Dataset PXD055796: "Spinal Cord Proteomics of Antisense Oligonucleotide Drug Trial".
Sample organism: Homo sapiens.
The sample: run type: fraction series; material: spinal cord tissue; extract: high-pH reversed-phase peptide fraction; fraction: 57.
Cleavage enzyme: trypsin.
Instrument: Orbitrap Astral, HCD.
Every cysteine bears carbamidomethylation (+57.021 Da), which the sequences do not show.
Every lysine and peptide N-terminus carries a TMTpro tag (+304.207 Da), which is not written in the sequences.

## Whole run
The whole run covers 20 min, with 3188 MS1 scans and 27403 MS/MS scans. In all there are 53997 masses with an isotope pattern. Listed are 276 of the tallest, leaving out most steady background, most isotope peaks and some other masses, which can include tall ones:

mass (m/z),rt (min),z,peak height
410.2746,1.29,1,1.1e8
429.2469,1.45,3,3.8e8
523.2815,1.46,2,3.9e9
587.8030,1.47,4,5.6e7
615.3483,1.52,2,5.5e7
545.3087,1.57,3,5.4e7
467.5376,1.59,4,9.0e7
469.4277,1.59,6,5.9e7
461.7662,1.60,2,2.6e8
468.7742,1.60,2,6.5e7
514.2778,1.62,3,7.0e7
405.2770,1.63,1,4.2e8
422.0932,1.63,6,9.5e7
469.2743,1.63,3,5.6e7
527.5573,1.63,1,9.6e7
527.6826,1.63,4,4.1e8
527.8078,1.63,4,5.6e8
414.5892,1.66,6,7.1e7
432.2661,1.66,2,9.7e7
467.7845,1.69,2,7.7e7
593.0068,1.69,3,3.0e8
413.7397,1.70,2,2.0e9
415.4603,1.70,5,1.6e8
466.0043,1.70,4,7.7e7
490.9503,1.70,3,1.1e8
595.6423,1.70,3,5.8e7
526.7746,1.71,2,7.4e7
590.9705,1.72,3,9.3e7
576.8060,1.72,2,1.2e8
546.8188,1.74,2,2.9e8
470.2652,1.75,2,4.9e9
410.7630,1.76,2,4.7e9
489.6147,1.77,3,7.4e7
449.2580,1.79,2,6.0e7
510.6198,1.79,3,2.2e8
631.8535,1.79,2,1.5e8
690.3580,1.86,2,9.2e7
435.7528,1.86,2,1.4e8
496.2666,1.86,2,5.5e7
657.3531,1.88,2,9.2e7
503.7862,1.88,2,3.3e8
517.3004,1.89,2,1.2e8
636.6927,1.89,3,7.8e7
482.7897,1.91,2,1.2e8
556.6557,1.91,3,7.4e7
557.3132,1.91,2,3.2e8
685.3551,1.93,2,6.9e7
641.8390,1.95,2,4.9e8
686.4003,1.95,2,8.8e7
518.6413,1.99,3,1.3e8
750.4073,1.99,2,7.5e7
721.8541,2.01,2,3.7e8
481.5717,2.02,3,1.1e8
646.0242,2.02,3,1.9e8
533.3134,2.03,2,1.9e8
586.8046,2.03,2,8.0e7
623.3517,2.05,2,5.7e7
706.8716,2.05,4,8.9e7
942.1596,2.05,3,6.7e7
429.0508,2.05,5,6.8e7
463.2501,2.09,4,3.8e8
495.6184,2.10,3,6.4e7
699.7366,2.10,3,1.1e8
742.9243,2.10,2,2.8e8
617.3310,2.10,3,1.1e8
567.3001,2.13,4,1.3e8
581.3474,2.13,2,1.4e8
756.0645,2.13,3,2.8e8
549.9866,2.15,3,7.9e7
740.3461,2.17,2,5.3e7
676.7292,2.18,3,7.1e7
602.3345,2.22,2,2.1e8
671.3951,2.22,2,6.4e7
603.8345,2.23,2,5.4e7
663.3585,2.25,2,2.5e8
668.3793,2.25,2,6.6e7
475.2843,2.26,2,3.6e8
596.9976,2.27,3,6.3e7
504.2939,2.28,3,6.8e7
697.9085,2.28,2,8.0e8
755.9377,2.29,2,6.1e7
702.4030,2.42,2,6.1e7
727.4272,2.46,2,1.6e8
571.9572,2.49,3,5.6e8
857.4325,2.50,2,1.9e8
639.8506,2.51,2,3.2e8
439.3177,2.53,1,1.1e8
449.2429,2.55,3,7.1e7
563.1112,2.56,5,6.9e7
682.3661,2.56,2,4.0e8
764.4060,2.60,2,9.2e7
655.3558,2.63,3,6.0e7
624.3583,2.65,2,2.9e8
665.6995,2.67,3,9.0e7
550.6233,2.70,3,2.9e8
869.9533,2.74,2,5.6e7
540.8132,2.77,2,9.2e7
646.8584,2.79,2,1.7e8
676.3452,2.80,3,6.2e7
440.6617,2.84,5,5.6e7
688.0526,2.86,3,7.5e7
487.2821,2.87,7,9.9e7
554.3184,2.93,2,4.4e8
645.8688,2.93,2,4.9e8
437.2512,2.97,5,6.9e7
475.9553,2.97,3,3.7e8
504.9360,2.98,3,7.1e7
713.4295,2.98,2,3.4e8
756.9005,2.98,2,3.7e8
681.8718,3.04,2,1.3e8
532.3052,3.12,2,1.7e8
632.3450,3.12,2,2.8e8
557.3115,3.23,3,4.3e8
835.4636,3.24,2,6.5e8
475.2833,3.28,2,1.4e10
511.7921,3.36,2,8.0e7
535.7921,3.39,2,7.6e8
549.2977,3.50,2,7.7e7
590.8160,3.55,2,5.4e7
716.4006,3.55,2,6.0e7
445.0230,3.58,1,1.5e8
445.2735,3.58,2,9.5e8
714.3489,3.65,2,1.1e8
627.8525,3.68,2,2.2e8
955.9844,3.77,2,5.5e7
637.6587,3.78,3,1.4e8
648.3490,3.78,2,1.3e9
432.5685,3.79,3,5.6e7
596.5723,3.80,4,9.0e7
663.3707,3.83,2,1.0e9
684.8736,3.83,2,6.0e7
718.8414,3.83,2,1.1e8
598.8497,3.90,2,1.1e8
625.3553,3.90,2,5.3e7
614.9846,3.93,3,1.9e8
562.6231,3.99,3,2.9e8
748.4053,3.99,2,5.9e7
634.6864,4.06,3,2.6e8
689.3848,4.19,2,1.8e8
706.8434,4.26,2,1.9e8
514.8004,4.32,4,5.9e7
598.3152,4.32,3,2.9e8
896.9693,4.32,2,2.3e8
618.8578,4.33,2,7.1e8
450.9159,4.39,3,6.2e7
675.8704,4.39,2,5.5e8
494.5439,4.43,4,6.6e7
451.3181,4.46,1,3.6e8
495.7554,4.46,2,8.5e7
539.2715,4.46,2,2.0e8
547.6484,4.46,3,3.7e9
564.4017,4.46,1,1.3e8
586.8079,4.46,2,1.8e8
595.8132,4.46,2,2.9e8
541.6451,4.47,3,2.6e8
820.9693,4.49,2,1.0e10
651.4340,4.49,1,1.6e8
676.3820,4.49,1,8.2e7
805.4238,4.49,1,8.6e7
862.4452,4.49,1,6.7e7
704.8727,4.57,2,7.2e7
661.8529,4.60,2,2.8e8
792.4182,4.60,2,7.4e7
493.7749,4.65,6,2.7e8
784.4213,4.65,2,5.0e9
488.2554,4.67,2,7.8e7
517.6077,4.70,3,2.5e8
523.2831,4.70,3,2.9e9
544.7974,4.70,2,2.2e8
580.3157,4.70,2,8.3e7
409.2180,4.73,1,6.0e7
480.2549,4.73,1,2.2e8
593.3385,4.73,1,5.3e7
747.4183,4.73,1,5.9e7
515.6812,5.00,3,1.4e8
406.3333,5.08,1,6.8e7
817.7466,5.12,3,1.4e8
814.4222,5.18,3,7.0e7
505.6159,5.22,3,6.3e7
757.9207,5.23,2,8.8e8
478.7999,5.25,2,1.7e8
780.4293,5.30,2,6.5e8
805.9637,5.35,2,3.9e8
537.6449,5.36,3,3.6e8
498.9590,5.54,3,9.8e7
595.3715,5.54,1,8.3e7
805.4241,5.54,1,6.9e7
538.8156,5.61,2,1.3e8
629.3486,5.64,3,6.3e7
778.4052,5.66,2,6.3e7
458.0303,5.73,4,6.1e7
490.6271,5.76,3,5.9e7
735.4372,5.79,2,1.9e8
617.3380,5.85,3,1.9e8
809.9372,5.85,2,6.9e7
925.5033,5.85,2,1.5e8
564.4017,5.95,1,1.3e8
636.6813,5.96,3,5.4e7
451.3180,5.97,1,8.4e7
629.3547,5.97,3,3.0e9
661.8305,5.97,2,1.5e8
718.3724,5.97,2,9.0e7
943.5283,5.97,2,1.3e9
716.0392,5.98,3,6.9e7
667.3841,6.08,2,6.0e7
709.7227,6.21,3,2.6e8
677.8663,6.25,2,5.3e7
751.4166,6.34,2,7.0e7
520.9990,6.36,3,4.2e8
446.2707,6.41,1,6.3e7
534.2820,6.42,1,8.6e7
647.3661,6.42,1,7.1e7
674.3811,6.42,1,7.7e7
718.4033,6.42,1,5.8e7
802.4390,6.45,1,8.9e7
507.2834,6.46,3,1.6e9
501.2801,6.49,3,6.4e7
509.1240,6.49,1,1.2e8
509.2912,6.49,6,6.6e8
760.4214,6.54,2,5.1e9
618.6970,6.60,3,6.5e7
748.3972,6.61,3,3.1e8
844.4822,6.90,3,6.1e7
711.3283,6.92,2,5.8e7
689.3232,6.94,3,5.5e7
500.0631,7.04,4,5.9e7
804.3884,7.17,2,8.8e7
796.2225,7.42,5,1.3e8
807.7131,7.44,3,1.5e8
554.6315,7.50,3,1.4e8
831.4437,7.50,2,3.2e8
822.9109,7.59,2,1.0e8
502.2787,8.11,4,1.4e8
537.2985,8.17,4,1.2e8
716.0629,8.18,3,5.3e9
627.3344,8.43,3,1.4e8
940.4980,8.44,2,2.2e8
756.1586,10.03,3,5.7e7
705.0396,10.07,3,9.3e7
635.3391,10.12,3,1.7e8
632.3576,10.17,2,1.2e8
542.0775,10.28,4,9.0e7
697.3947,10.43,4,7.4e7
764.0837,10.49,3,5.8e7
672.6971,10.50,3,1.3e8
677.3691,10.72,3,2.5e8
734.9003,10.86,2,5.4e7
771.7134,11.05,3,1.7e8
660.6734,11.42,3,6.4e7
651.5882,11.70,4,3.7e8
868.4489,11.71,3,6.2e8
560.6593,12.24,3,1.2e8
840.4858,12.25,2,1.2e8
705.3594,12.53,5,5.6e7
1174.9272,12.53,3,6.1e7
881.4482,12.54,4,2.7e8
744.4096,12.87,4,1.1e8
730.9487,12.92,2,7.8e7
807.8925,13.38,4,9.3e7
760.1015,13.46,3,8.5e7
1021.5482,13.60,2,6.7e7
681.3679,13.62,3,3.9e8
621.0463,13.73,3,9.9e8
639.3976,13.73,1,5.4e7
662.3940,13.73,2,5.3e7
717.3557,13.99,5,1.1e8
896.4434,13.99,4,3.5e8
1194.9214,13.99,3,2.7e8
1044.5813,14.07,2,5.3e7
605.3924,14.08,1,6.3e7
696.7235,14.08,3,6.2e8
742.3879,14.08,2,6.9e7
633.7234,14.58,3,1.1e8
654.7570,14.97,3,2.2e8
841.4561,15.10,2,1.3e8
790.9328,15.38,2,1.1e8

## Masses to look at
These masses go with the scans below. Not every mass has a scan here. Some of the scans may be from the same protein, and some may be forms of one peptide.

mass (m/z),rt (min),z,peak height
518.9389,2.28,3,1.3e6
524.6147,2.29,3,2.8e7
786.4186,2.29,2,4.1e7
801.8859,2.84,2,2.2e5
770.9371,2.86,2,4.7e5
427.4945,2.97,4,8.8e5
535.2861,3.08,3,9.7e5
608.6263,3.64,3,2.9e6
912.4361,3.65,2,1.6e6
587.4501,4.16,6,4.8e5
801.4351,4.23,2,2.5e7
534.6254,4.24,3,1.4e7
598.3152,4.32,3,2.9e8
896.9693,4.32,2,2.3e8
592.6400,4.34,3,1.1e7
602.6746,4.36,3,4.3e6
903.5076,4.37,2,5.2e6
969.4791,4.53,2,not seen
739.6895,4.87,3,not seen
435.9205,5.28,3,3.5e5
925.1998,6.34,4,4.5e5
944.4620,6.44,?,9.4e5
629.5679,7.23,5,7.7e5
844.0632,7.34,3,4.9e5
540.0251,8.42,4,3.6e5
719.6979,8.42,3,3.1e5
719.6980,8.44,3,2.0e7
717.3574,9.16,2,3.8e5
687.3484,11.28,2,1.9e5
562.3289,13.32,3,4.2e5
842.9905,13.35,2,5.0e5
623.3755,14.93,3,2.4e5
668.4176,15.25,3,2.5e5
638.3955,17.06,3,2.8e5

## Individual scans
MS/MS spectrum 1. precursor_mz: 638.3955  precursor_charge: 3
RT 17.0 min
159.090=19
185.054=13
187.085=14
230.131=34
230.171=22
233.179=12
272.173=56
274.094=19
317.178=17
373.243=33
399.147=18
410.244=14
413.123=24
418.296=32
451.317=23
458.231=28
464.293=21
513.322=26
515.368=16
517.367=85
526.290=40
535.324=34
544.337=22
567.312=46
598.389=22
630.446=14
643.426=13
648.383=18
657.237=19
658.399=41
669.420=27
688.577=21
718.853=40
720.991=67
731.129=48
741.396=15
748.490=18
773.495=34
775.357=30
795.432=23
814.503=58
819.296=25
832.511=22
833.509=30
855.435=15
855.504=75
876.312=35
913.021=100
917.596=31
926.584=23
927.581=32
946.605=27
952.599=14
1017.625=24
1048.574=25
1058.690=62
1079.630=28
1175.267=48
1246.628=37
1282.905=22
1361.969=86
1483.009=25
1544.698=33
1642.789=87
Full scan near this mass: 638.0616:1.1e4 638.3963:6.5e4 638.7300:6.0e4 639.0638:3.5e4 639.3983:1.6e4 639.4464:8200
Peptide candidates:
1) LVLDSIIWAFK (near certain, 99%)
Protein: Exportin-1 (XPO1, O14980)
What each peak is:
W immonium	159.090
b1	418.296
y1	451.317
b2	517.367
y2	598.389
b3	630.446
y3	669.420
b5-H2O	814.503
b5	832.511
y4	855.504
b6-H2O	927.581
b7	1058.690

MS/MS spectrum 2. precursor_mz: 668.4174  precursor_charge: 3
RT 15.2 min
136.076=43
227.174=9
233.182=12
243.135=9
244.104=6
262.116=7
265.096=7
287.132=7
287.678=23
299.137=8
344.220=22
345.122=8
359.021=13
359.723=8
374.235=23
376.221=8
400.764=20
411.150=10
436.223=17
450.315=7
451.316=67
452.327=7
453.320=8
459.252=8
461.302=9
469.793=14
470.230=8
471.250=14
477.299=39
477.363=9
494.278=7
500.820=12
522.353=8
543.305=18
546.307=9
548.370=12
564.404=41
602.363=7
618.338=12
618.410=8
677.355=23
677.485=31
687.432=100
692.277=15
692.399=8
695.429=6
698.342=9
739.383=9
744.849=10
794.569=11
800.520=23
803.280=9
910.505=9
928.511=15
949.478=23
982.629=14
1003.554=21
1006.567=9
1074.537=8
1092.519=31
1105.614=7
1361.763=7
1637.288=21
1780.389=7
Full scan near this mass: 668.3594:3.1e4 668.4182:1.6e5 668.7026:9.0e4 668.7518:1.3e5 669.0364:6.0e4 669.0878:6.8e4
Peptide candidates:
1) TAPLLLSYYLIK (near certain, 99%)
Protein: Nuclear pore complex protein Nup160 (NUP160, Q12769)
What each peak is:
Y immonium	136.076
y1	451.316
b2	477.299
y2	564.404
y7²⁺	602.363
y3	677.485
b4	687.432
b5	800.520
b7-H2O	982.629

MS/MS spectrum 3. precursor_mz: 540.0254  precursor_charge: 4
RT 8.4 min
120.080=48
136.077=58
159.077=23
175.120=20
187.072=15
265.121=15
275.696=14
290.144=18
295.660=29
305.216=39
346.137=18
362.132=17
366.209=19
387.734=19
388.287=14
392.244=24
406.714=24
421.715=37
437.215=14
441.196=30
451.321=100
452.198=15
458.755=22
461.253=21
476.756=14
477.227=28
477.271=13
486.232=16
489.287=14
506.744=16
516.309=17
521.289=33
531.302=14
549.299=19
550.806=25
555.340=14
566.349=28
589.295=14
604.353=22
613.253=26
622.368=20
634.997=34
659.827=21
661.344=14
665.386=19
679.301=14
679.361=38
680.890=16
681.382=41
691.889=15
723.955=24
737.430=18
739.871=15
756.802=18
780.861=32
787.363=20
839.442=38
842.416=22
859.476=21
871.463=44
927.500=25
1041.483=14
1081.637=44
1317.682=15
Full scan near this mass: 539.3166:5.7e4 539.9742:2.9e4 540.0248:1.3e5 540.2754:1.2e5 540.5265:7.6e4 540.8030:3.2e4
Peptide candidates:
1) SESAYESFLSADDK (near certain, 99%)
Protein: Microtubule-associated protein 1B (MAP1B, P46821)
What each peak is:
F immonium	120.080
Y immonium	136.077
cleaved tag	305.216
b1	392.244
y1	451.321
b2	521.289
y2	566.349
b4-H2O	661.344
b4	679.361
y3	681.382
y10²⁺	739.871
y5	839.442
b5	842.416

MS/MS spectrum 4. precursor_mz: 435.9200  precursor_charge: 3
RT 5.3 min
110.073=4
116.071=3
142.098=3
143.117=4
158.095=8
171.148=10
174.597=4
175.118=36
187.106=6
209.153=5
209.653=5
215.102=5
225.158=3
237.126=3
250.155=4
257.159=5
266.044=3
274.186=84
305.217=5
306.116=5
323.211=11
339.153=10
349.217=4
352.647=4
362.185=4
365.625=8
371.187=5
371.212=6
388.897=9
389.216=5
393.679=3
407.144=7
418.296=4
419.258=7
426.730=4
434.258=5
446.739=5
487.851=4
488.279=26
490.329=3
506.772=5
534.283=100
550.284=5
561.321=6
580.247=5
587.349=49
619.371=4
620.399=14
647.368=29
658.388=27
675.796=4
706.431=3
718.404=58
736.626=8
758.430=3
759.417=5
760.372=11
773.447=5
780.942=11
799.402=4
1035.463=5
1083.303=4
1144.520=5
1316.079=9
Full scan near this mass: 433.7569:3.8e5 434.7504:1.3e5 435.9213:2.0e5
Peptide candidates:
1) NDLAVVDVR isolated at M+1 (near certain, 99%)
Protein: Nucleolin (NCL, P19338)
What each peak is:
y1-NH3	158.095
y1	175.118
internal-VD-CO	187.106
internal-VD	215.102
y2-NH3	257.159
y2	274.186
y3	389.216
b1	419.258
y4	488.279
b2	534.283
y5	587.349
a3	619.371
b3	647.368
y6	658.388
b4	718.404

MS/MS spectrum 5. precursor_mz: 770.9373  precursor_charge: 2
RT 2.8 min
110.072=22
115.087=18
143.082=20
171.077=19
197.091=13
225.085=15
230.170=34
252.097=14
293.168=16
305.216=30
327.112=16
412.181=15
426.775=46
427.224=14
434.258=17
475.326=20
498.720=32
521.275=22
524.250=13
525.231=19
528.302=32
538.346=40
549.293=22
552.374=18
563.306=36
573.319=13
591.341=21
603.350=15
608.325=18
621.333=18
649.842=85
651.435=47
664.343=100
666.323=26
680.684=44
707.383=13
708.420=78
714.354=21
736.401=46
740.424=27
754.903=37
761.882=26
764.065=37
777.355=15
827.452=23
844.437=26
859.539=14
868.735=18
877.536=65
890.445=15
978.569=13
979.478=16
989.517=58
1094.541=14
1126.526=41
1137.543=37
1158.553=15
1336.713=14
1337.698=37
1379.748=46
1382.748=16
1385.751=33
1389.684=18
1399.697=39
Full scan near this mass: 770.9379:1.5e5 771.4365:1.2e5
Peptide candidates:
1) EETPEVTK (very likely, 95%)
Protein: Microtubule-associated protein 1B (MAP1B, P46821)
What each peak is:
cleaved tag	305.216
b1	434.258
y2	552.374
b2	563.306
y3	651.435
b3	664.343
y5	877.536
b5	890.445
y6	978.569
b6	989.517

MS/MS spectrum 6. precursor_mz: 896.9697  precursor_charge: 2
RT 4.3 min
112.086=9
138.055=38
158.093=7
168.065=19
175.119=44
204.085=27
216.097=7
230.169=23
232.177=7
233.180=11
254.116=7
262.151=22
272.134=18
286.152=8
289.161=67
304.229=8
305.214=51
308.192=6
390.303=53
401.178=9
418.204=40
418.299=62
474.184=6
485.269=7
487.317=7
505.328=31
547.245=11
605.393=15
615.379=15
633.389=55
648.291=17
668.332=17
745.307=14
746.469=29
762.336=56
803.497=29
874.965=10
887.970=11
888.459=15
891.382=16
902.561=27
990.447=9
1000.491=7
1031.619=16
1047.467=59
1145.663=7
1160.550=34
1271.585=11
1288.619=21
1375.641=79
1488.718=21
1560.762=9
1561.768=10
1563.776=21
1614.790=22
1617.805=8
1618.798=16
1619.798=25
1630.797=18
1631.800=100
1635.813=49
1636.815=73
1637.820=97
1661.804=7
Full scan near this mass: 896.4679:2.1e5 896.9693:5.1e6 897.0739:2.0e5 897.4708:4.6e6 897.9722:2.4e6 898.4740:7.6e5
Peptide candidates:
1) LSQIGVENTEENR (near certain, 99%)
Protein: Fructose-bisphosphate aldolase C (ALDOC, P09972)
What each peak is:
R-NH3 immonium	112.086
y1-NH3	158.093
y1	175.119
internal-SQ	216.097
y2-NH3	272.134
y2	289.161
cleaved tag	305.214
a1	390.303
y3-NH3	401.178
y3	418.204
b1	418.299
internal-ENTE	474.184
b2-H2O	487.317
b2	505.328
y4	547.245
a3	605.393
b3-H2O	615.379
b3	633.389
y5	648.291
y6-NH3	745.307
b4	746.469
y6	762.336
b5	803.497
prec-H2O²⁺	887.970
prec-NH3²⁺	888.459
y7	891.382
b6	902.561
y8	990.447
b7	1031.619
y9	1047.467
b8	1145.663
y10	1160.550
y11-NH3	1271.585
y11	1288.619
y12	1375.641
b12	1618.798
b12+i	1619.798

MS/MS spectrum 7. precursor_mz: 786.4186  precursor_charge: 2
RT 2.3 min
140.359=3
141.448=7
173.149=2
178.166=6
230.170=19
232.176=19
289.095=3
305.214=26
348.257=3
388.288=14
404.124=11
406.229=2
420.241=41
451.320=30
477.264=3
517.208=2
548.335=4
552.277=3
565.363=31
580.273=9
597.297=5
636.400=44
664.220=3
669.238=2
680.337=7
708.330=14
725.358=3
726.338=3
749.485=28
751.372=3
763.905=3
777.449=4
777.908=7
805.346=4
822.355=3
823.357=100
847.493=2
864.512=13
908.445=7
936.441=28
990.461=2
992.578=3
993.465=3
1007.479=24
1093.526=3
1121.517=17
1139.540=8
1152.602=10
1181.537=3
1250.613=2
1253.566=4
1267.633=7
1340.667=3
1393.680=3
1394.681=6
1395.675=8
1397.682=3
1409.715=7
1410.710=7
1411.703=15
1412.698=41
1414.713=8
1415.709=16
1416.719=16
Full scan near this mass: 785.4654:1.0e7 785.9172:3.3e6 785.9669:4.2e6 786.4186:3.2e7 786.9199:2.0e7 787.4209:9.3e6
Peptide candidates:
1) DCQDIANK (near certain, 99%)
Protein: Fibrinogen gamma chain (FGG, P02679)
What each peak is:
internal-CQ	289.095
cleaved tag	305.214
internal-CQD	404.124
b1	420.241
y1	451.320
internal-CQDI	517.208
y2-NH3	548.335
a2	552.277
y2	565.363
b2	580.273
y3	636.400
a3	680.337
b3	708.330
y4	749.485
prec-NH3²⁺	777.908
b4-H2O	805.346
b4	823.357
y5	864.512
a5	908.445
b5	936.441
b6-NH3	990.461
y6	992.578
b6	1007.479
a7	1093.526
b7	1121.517
y7	1152.602

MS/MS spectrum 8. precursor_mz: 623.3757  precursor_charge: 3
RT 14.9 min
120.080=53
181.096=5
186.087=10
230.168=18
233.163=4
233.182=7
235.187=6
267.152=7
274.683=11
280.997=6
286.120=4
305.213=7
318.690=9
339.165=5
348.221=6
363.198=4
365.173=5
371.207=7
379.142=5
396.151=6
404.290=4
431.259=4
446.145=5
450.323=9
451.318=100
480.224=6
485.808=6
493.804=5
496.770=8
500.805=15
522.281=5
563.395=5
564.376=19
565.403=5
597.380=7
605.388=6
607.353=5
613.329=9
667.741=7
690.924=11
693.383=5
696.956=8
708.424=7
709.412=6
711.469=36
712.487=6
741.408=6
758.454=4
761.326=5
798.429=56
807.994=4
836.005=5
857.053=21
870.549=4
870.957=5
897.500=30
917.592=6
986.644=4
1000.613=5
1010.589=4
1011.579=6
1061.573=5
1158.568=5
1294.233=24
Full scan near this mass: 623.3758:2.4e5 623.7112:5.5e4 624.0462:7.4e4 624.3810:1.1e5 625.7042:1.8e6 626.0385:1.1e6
Peptide candidates:
1) VSYSGVLFFLK (near certain, 99%)
Protein: Laminin subunit alpha-5 (LAMA5, O15230)
What each peak is:
F immonium	120.080
cleaved tag	305.213
y1	451.318
y3	711.469
b4	741.408
b5	798.429
b6	897.500
b7	1010.589

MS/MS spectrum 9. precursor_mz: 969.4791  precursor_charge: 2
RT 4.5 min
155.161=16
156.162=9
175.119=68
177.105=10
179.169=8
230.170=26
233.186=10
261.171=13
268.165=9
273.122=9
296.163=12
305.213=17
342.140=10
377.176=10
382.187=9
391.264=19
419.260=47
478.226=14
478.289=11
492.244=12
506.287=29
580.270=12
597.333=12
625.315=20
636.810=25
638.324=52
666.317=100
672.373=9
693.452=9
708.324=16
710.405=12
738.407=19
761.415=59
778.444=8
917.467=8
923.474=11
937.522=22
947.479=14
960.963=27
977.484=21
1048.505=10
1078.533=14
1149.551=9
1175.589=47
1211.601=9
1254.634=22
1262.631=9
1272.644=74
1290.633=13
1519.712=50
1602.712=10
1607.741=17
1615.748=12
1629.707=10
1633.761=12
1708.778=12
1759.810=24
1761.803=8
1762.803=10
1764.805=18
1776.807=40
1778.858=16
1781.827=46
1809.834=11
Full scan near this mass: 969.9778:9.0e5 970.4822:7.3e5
Peptide candidates:
1) NSCPPTSELLGTSDR (near certain, 99%)
Protein: Glutathione peroxidase 3 (GPX3, P22352)
What each peak is:
y1	175.119
y2-NH3	273.122
internal-PPT	296.163
cleaved tag	305.213
y3	377.176
a1	391.264
b1	419.260
y4	478.226
a2	478.289
b2	506.287
internal-PPTSEL	625.315
a3	638.324
b3	666.317
y13-NH3²⁺	708.324
y7	761.415
prec-NH3²⁺	960.963
y9	977.484
b7	1048.505
y10	1078.533
y11	1175.589
y12-H2O	1254.634
a9	1262.631
y12	1272.644
b9	1290.633
y14	1519.712

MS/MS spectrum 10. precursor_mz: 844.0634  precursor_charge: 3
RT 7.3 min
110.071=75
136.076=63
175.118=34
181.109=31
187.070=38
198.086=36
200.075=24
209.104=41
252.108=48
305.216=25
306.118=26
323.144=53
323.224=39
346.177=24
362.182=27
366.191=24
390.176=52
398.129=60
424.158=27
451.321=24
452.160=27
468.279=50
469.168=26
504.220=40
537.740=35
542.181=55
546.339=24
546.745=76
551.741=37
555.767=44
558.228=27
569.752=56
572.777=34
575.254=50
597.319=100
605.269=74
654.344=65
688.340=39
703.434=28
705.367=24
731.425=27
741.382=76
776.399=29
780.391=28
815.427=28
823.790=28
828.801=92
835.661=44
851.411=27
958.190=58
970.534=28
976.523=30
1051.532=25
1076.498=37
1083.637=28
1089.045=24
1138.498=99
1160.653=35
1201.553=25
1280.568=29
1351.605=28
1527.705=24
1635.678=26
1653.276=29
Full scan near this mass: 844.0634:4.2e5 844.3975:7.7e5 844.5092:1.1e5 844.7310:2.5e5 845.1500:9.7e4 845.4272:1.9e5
Peptide candidates:
1) YEGSGED(-h2o)GGAAAQSLYIANHAY (long shot, 35%)
2) YEGSGE(-h2o)DGGAAAQSLYIANHAY (long shot, 35%)
3) YEGS(-h2o)GEDGGAAAQSLYIANHAY (long shot, 15%)
4) something unlisted (long shot, 15%)
Protein: Fructose-bisphosphate aldolase C (ALDOC, P09972)
What each peak is, taking the likeliest candidate:
H immonium	110.071
Y immonium	136.076
cleaved tag	305.216
internal-ANH	323.144
y3	390.176
b1	468.279
y4	504.220
y5-NH3	558.228
y5	575.254
b2	597.319
b3	654.344
y6	688.340
b4	741.382
b5-H2O	780.391
y7	851.411
y9	1051.532
b9	1138.498
b11	1280.568
b12	1351.605

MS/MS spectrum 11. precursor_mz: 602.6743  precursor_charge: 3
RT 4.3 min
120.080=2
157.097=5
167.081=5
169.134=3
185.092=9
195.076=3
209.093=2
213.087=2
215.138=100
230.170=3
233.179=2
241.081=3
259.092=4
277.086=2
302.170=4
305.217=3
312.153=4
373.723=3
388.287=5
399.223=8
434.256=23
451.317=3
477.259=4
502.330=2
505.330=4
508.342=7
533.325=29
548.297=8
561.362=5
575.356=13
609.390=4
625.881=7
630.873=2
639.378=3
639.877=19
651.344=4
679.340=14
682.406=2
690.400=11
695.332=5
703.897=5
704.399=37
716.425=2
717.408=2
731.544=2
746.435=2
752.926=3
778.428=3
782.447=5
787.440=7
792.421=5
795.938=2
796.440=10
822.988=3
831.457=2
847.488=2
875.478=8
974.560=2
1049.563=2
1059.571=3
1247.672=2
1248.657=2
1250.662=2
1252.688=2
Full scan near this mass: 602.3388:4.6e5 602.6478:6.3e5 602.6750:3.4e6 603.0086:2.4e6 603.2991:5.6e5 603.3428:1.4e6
Peptide candidates:
1) EVPSKEEPSPV (near certain, 99%)
Protein: Microtubule-associated protein 1B (MAP1B, P46821)
What each peak is:
internal-PS-CO	157.097
internal-PS-H2O	167.081
internal-PS	185.092
y2	215.138
internal-EE-H2O	241.081
internal-EE	259.092
y3	302.170
y4	399.223
b1	434.256
a2	505.330
b2	533.325
b5²⁺	575.356
b6-H2O²⁺	630.873
b6²⁺	639.877
b7²⁺	704.399
b4	717.408
internal-PSKE	746.435
b8²⁺	752.926
internal-SKEE	778.428
b9-H2O²⁺	787.440
b9²⁺	796.440
internal-PSKEE	875.478

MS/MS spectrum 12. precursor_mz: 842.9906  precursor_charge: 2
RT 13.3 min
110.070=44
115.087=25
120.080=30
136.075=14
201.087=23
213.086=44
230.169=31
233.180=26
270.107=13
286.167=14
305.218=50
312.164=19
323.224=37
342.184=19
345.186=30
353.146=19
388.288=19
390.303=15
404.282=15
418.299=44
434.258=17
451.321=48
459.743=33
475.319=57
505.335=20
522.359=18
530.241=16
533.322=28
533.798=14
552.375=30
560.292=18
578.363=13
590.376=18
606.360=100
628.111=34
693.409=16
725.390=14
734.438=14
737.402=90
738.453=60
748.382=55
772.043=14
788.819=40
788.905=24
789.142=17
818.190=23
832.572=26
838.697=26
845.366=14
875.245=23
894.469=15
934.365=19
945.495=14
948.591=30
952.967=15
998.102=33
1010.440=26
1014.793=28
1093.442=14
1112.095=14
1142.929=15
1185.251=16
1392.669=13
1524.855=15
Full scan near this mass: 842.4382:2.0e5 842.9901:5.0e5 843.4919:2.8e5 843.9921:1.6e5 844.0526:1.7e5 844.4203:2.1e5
Peptide candidates:
1) LGMMPLWTK (near certain, 99%)
Protein: Large ribosomal subunit protein uL3m (MRPL3, P09001)
What each peak is:
cleaved tag	305.218
internal-MPL	342.184
a1	390.303
b1	418.299
y1	451.321
b2	475.319
y2	552.375
a3	578.363
b3	606.360
b4	737.402
y3	738.453
y5	948.591

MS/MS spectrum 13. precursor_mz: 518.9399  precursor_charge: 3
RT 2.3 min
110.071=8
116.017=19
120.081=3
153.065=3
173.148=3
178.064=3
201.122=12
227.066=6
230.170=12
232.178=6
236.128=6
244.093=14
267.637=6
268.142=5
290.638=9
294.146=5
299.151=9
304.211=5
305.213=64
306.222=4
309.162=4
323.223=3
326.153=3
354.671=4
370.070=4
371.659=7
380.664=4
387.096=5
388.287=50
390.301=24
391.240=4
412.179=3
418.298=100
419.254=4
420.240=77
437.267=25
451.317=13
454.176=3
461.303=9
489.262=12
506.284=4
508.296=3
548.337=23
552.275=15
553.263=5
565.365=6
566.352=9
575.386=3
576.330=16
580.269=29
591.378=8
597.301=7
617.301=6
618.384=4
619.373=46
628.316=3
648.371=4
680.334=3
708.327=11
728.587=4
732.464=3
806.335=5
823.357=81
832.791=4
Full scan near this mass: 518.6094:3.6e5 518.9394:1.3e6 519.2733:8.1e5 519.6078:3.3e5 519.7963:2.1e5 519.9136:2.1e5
Against scan 7, this peptide measures about 17.02 Da lighter. Shared peaks include that scan's b1, b2, b3, b4 and y1. Shifted by that mass: scan 7's y2 to 548.337, y3 to 619.373, y4 to 732.464.
Peptide candidates:
1) DCQDIAN(-nh3)K (likely, 70%)
2) something unlisted (long shot, 30%)
Protein: Fibrinogen gamma chain (FGG, P02679), if the peptide is right
What each peak is:
cleaved tag	305.213
b1	420.240
y1	451.317
y2	548.337
a2	552.275
b2	580.269
y3	619.373
a3	680.334
b3	708.327
y4	732.464
b4-NH3	806.335
b4	823.357

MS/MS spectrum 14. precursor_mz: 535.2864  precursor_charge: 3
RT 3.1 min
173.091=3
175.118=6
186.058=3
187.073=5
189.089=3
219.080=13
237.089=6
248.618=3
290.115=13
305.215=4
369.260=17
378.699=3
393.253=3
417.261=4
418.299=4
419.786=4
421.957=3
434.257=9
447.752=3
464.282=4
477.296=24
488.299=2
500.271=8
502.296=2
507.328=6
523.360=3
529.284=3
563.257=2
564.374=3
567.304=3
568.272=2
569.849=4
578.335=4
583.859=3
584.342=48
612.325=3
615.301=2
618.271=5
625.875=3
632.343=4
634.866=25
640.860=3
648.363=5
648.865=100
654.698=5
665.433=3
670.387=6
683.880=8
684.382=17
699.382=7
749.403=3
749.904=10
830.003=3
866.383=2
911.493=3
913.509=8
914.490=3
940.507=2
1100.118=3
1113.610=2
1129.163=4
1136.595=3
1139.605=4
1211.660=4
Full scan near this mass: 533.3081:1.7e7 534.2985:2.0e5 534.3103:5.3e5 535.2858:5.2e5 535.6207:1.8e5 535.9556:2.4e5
Peptide candidates:
1) KTDDVEAMS (near certain, 99%)
Protein: Microtubule-associated protein 1B (MAP1B, P46821)
What each peak is:
y2-H2O	219.080
y2	237.089
y3-H2O	290.115
cleaved tag	305.215
b1²⁺	369.260
b2²⁺	419.786
b3²⁺	477.296
prec-H2O³⁺	529.284
b5²⁺	584.342
b6²⁺	648.865
b7²⁺	684.382
b8²⁺	749.904

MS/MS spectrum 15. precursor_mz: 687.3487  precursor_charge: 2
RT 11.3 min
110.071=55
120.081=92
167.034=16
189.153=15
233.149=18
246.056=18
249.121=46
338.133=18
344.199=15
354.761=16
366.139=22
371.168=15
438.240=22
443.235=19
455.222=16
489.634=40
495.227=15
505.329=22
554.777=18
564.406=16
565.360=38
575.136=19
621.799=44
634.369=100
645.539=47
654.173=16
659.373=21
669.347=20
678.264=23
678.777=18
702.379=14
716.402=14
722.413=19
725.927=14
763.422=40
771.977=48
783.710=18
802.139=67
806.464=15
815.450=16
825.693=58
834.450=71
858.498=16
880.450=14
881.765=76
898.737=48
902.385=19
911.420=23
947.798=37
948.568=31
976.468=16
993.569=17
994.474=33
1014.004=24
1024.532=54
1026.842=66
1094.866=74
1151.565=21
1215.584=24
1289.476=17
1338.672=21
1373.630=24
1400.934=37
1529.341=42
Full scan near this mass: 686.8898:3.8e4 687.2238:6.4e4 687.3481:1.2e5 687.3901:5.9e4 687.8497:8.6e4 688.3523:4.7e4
Peptide candidates:
1) SIEEACFTL (near certain, 99%)
Protein: Microtubule-associated protein 1B (MAP1B, P46821)
What each peak is:
F immonium	120.081
y2	233.149
b2	505.329
b3	634.369
b5	834.450
b6-H2O	976.468
b6	994.474

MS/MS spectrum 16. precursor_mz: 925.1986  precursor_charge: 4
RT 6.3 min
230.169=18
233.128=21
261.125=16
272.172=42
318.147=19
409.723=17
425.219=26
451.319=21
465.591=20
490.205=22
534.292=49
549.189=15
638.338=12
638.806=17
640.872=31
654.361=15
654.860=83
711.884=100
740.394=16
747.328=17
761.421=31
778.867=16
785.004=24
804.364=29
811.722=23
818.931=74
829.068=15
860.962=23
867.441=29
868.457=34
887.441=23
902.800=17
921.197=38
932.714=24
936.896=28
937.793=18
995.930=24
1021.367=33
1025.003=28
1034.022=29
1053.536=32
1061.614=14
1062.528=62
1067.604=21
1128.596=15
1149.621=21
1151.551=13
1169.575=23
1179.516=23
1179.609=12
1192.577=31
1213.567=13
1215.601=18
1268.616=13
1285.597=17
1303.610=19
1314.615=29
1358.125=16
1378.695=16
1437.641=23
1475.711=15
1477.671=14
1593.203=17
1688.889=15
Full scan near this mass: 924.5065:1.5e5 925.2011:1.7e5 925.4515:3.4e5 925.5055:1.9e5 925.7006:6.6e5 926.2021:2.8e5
Peptide candidates:
1) RDYSLQIQNVDVTDDGPYTCSVQTQHTPR (near certain, 99%)
Protein: Neuronal growth regulator 1 (NEGR1, Q7Z3B1)
What each peak is:
y2	272.172
y7-H2O²⁺	425.219
b6²⁺	534.292
y5	638.338
b8²⁺	654.860
b9²⁺	711.884
b10²⁺	761.421
y13-H2O²⁺	778.867
b11²⁺	818.931
y7	867.441
b12²⁺	868.457
b15-H2O²⁺	1025.003
b15²⁺	1034.022
y9	1053.536
b16²⁺	1062.528
b18²⁺	1192.577
y10	1213.567
y11	1314.615
b21-NH3²⁺	1358.125
y12	1477.671

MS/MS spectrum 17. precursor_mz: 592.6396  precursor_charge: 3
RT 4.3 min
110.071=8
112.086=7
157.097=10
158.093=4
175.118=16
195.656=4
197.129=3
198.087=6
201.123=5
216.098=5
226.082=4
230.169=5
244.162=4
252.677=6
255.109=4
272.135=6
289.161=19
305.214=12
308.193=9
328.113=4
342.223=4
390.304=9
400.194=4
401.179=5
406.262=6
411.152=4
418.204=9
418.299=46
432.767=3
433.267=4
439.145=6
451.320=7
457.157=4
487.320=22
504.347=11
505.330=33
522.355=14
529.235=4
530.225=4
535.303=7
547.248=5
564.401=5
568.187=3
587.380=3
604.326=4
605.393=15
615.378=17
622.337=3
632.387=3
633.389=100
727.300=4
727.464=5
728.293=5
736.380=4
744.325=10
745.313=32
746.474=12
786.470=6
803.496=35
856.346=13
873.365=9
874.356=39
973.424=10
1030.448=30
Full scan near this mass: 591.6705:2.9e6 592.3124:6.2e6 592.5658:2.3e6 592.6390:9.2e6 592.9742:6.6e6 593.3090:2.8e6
Peptide candidates: unassigned

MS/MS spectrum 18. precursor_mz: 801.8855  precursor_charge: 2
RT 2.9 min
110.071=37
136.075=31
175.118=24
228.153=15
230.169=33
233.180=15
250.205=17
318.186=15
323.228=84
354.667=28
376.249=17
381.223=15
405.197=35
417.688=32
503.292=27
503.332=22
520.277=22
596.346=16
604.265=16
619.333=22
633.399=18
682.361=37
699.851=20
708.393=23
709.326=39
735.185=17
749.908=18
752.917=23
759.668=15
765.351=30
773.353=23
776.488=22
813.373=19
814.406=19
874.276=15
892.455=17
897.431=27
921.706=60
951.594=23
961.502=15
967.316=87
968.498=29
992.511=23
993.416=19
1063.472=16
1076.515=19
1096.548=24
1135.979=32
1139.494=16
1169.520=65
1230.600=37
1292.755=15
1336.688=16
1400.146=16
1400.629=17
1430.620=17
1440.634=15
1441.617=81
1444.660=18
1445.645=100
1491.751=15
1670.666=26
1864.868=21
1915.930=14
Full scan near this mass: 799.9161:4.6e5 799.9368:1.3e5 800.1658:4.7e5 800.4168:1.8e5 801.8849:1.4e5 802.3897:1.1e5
Peptide candidates:
1) ENCGCVYQLR (very likely, 90%)
Protein: F-box only protein 17 (FBXO17, Q96EF6)
What each peak is:
Y immonium	136.075
y1	175.118
b4	765.351
y9	1169.520

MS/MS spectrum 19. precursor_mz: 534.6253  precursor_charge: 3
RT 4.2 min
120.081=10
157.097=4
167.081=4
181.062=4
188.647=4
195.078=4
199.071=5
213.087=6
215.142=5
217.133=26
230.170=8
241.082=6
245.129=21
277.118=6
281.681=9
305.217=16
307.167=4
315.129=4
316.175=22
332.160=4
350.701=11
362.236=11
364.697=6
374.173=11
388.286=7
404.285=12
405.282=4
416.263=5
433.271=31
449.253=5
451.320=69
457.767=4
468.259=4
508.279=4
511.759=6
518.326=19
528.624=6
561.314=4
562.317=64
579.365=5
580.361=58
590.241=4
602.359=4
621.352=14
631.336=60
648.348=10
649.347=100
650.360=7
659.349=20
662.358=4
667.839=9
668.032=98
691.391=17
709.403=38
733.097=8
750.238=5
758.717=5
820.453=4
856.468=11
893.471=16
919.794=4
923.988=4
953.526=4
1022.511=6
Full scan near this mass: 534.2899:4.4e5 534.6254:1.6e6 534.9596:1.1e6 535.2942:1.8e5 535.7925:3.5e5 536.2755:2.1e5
Peptide candidates:
1) GAESPFEEK (near certain, 99%)
Protein: Microtubule-associated protein 1B (MAP1B, P46821)
What each peak is:
F immonium	120.081
internal-PF-CO	217.133
internal-PF	245.129
internal-FE	277.118
y2-H2O²⁺	281.681
cleaved tag	305.217
internal-SPF	332.160
b1	362.236
internal-PFE	374.173
a2	405.282
b2	433.271
y1	451.320
y5-H2O²⁺	468.259
prec-H2O³⁺	528.624
b3	562.317
y2	580.361
a4	621.352
b4-H2O	631.336
b4	649.347
y3-H2O	691.391
y3	709.403
y4	856.468
b6	893.471
y5	953.526
b7	1022.511

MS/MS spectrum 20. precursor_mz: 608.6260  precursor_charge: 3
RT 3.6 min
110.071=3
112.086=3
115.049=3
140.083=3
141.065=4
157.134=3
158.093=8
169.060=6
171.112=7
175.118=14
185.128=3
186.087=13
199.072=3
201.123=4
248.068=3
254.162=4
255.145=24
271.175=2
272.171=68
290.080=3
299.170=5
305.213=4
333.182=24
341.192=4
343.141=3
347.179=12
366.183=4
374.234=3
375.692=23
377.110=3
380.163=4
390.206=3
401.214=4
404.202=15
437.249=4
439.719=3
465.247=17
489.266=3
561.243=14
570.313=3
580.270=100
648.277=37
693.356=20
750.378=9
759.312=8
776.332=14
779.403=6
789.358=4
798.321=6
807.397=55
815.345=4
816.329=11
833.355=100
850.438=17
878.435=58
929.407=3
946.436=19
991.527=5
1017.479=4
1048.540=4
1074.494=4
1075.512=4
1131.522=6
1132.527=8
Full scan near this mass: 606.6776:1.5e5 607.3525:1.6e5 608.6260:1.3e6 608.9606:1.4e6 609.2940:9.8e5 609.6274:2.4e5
Peptide candidates:
1) CDIGGALGQSCEPR (near certain, 99%)
Protein: Laminin subunit alpha-5 (LAMA5, O15230)
What each peak is:
R-NH3 immonium	112.086
internal-GG	115.049
internal-AL-CO	157.134
y1-NH3	158.093
internal-IG	171.112
y1	175.118
internal-AL	185.128
internal-GQ	186.087
internal-SC	248.068
y2-H2O	254.162
y2-NH3	255.145
y2	272.171
internal-CE	290.080
internal-LGQ	299.170
cleaved tag	305.213
internal-SCE	377.110
y6-NH3²⁺	380.163
y3	401.214
a1	437.249
b1	465.247
y4	561.243
b2	580.270
y5	648.277
b3	693.356
b4	750.378
y6-NH3	759.312
y6	776.332
a5	779.403
b5	807.397
y7-H2O	815.345
y7-NH3	816.329
y7	833.355
a6	850.438
b6	878.435
y8-NH3	929.407
y8	946.436
b7	991.527
y9	1017.479
b8	1048.540
y10	1074.494
y11	1131.522
y11+i	1132.527

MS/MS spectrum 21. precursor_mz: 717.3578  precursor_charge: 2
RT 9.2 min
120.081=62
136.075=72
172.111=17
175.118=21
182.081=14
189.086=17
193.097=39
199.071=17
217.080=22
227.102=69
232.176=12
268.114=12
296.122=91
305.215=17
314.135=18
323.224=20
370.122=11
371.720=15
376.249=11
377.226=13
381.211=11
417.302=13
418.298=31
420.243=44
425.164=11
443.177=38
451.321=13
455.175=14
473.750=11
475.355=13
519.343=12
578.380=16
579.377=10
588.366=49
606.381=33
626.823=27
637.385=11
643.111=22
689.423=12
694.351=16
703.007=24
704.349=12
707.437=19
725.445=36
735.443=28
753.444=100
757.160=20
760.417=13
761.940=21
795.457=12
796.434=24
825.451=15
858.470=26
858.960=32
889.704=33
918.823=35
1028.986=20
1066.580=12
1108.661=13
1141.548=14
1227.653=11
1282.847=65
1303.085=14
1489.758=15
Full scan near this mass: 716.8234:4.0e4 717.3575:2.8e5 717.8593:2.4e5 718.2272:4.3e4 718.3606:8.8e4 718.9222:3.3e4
Peptide candidates:
1) ITSFPESEGY (near certain, 99%)
Protein: Microtubule-associated protein 1B (MAP1B, P46821)
What each peak is:
F immonium	120.081
Y immonium	136.075
y1	182.081
internal-PES-H2O	296.122
cleaved tag	305.215
internal-PES	314.135
b1	418.298
internal-PESE	443.177
y4	455.175
b2	519.343
a3	578.380
b3-H2O	588.366
b3	606.381
b4-H2O	735.443
b4	753.444
b7	1066.580

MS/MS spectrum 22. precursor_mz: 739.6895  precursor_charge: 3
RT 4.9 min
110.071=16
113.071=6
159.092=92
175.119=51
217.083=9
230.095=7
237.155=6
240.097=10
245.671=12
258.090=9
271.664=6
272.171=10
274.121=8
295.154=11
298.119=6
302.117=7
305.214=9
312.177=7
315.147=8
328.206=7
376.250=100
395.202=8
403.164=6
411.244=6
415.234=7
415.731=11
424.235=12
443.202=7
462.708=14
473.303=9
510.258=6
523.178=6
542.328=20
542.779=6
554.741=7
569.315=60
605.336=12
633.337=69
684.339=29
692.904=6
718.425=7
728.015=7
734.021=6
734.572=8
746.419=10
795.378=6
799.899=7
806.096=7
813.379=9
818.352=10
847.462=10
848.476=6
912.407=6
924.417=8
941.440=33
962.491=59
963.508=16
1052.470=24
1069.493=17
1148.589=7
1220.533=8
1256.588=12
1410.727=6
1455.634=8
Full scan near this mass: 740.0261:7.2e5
Peptide candidates:
1) APCITDWQQEDGTVHR (near certain, 99%)
Protein: Interleukin-6 receptor subunit beta (IL6ST, P40189)
What each peak is:
H immonium	110.071
W immonium	159.092
y1	175.119
internal-TD	217.083
internal-PC-CO	230.095
internal-PC	258.090
internal-CI	274.121
y2-NH3	295.154
cleaved tag	305.214
y2	312.177
internal-WQ	315.147
b1	376.250
internal-GTVH	395.202
y3	411.244
internal-WQQ	443.202
y8-NH3²⁺	462.708
b2	473.303
y5	569.315
a3	605.336
b3	633.337
y6	684.339
a4	718.425
prec-NH3³⁺	734.021
b4	746.419
y7-H2O	795.378
y7	813.379
b5	847.462
y15-H2O²⁺	912.407
y8-NH3	924.417
y8	941.440
b6	962.491
y9-NH3	1052.470
y9	1069.493

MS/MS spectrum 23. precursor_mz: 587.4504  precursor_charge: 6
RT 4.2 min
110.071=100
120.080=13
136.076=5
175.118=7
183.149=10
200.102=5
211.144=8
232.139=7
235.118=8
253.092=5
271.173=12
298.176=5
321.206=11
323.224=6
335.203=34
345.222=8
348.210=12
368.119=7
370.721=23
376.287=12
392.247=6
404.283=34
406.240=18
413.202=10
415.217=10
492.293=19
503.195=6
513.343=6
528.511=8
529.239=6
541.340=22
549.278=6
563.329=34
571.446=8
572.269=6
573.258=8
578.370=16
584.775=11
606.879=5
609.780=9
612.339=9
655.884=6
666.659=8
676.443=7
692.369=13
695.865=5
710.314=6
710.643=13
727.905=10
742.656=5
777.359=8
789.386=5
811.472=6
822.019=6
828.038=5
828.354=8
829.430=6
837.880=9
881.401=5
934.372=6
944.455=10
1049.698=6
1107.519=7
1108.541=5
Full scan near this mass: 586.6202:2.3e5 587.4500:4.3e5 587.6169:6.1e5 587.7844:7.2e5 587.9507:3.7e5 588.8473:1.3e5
Peptide candidates:
1) VHQAAPLSDAPHDDAHGNFQYDHEAFLGR (near certain, 99%)
Protein: Reticulocalbin-3 (RCN3, Q96D15)
What each peak is:
H immonium	110.071
F immonium	120.080
Y immonium	136.076
y1	175.118
internal-PL-CO	183.149
internal-QA	200.102
internal-PL	211.144
y2	232.139
internal-PH	235.118
internal-HD	253.092
b2²⁺	271.173
internal-PLS	298.176
b3²⁺	335.203
y3	345.222
internal-HDD	368.119
b4²⁺	370.721
a1	376.287
b1	404.283
b5²⁺	406.240
internal-PLSD	413.202
y7²⁺	415.217
y4	492.293
a2	513.343
b2	541.340
y5	563.329
y10-NH3²⁺	609.780
b9²⁺	612.339
y6	692.369
y18³⁺	710.314
y18³⁺+i	710.643
y19³⁺	742.656
y13²⁺	777.359
b5	811.472
y7	829.430
y15²⁺	881.401
y8	944.455
y9	1107.519

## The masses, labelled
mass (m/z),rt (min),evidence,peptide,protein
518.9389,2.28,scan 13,DCQDIAN(-nh3)K (uncertain),"FGG, if the peptide is right"
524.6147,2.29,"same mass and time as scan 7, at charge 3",DCQDIANK,FGG
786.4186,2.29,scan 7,DCQDIANK,FGG
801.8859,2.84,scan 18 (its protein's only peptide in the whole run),ENCGCVYQLR,FBXO17 (rests on one peptide)
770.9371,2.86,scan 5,EETPEVTK,MAP1B
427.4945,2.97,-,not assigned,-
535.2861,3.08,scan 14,KTDDVEAMS,MAP1B
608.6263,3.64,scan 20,CDIGGALGQSCEPR,LAMA5
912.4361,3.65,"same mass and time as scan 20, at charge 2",CDIGGALGQSCEPR,LAMA5
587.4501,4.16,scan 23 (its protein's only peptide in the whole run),VHQAAPLSDAPHDDAHGNFQYDHEAFLGR,RCN3 (rests on one peptide)
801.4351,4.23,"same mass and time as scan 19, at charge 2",GAESPFEEK,MAP1B
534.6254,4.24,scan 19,GAESPFEEK,MAP1B
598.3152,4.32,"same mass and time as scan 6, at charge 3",LSQIGVENTEENR,ALDOC
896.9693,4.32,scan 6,LSQIGVENTEENR,ALDOC
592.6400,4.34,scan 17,not assigned,-
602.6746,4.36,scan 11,EVPSKEEPSPV,MAP1B
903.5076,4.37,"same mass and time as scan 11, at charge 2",EVPSKEEPSPV,MAP1B
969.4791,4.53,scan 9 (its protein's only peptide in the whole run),NSCPPTSELLGTSDR,GPX3 (rests on one peptide)
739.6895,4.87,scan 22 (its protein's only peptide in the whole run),APCITDWQQEDGTVHR,IL6ST (rests on one peptide)
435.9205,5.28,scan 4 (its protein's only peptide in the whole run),NDLAVVDVR isolated at M+1,NCL (rests on one peptide)
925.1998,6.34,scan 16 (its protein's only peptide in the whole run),RDYSLQIQNVDVTDDGPYTCSVQTQHTPR,NEGR1 (rests on one peptide)
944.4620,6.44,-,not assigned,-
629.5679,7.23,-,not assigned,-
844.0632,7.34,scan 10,YEGSGED(-h2o)GGAAAQSLYIANHAY (site uncertain),ALDOC
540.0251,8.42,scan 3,SESAYESFLSADDK,MAP1B
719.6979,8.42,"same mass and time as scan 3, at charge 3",SESAYESFLSADDK,MAP1B
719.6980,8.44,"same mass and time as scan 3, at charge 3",SESAYESFLSADDK,MAP1B
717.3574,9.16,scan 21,ITSFPESEGY,MAP1B
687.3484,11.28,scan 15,SIEEACFTL,MAP1B
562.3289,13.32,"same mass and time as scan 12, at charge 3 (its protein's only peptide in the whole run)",LGMMPLWTK,MRPL3 (rests on one peptide)
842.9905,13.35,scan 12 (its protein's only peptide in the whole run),LGMMPLWTK,MRPL3 (rests on one peptide)
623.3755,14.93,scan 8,VSYSGVLFFLK,LAMA5
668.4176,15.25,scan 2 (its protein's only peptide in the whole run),TAPLLLSYYLIK,NUP160 (rests on one peptide)
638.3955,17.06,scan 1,LVLDSIIWAFK,XPO1

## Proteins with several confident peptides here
- Scans 3, 5, 11, 14, 15, 19 and 21: 7 peptides of Microtubule-associated protein 1B (MAP1B, P46821). These scans cover residues 377-385, 563-570, 606-616, 1406-1419, 1424-1432, 1477-1485 and 2014-2023 of its 2468 residues.
- Scans 6 and 10: 2 peptides of Fructose-bisphosphate aldolase C (ALDOC, P09972). These scans cover residues 44-56 and 343-364 of its 364 residues.
- Scans 8 and 20: 2 peptides of Laminin subunit alpha-5 (LAMA5, O15230). These scans cover residues 831-844 and 2973-2983 of its 3695 residues.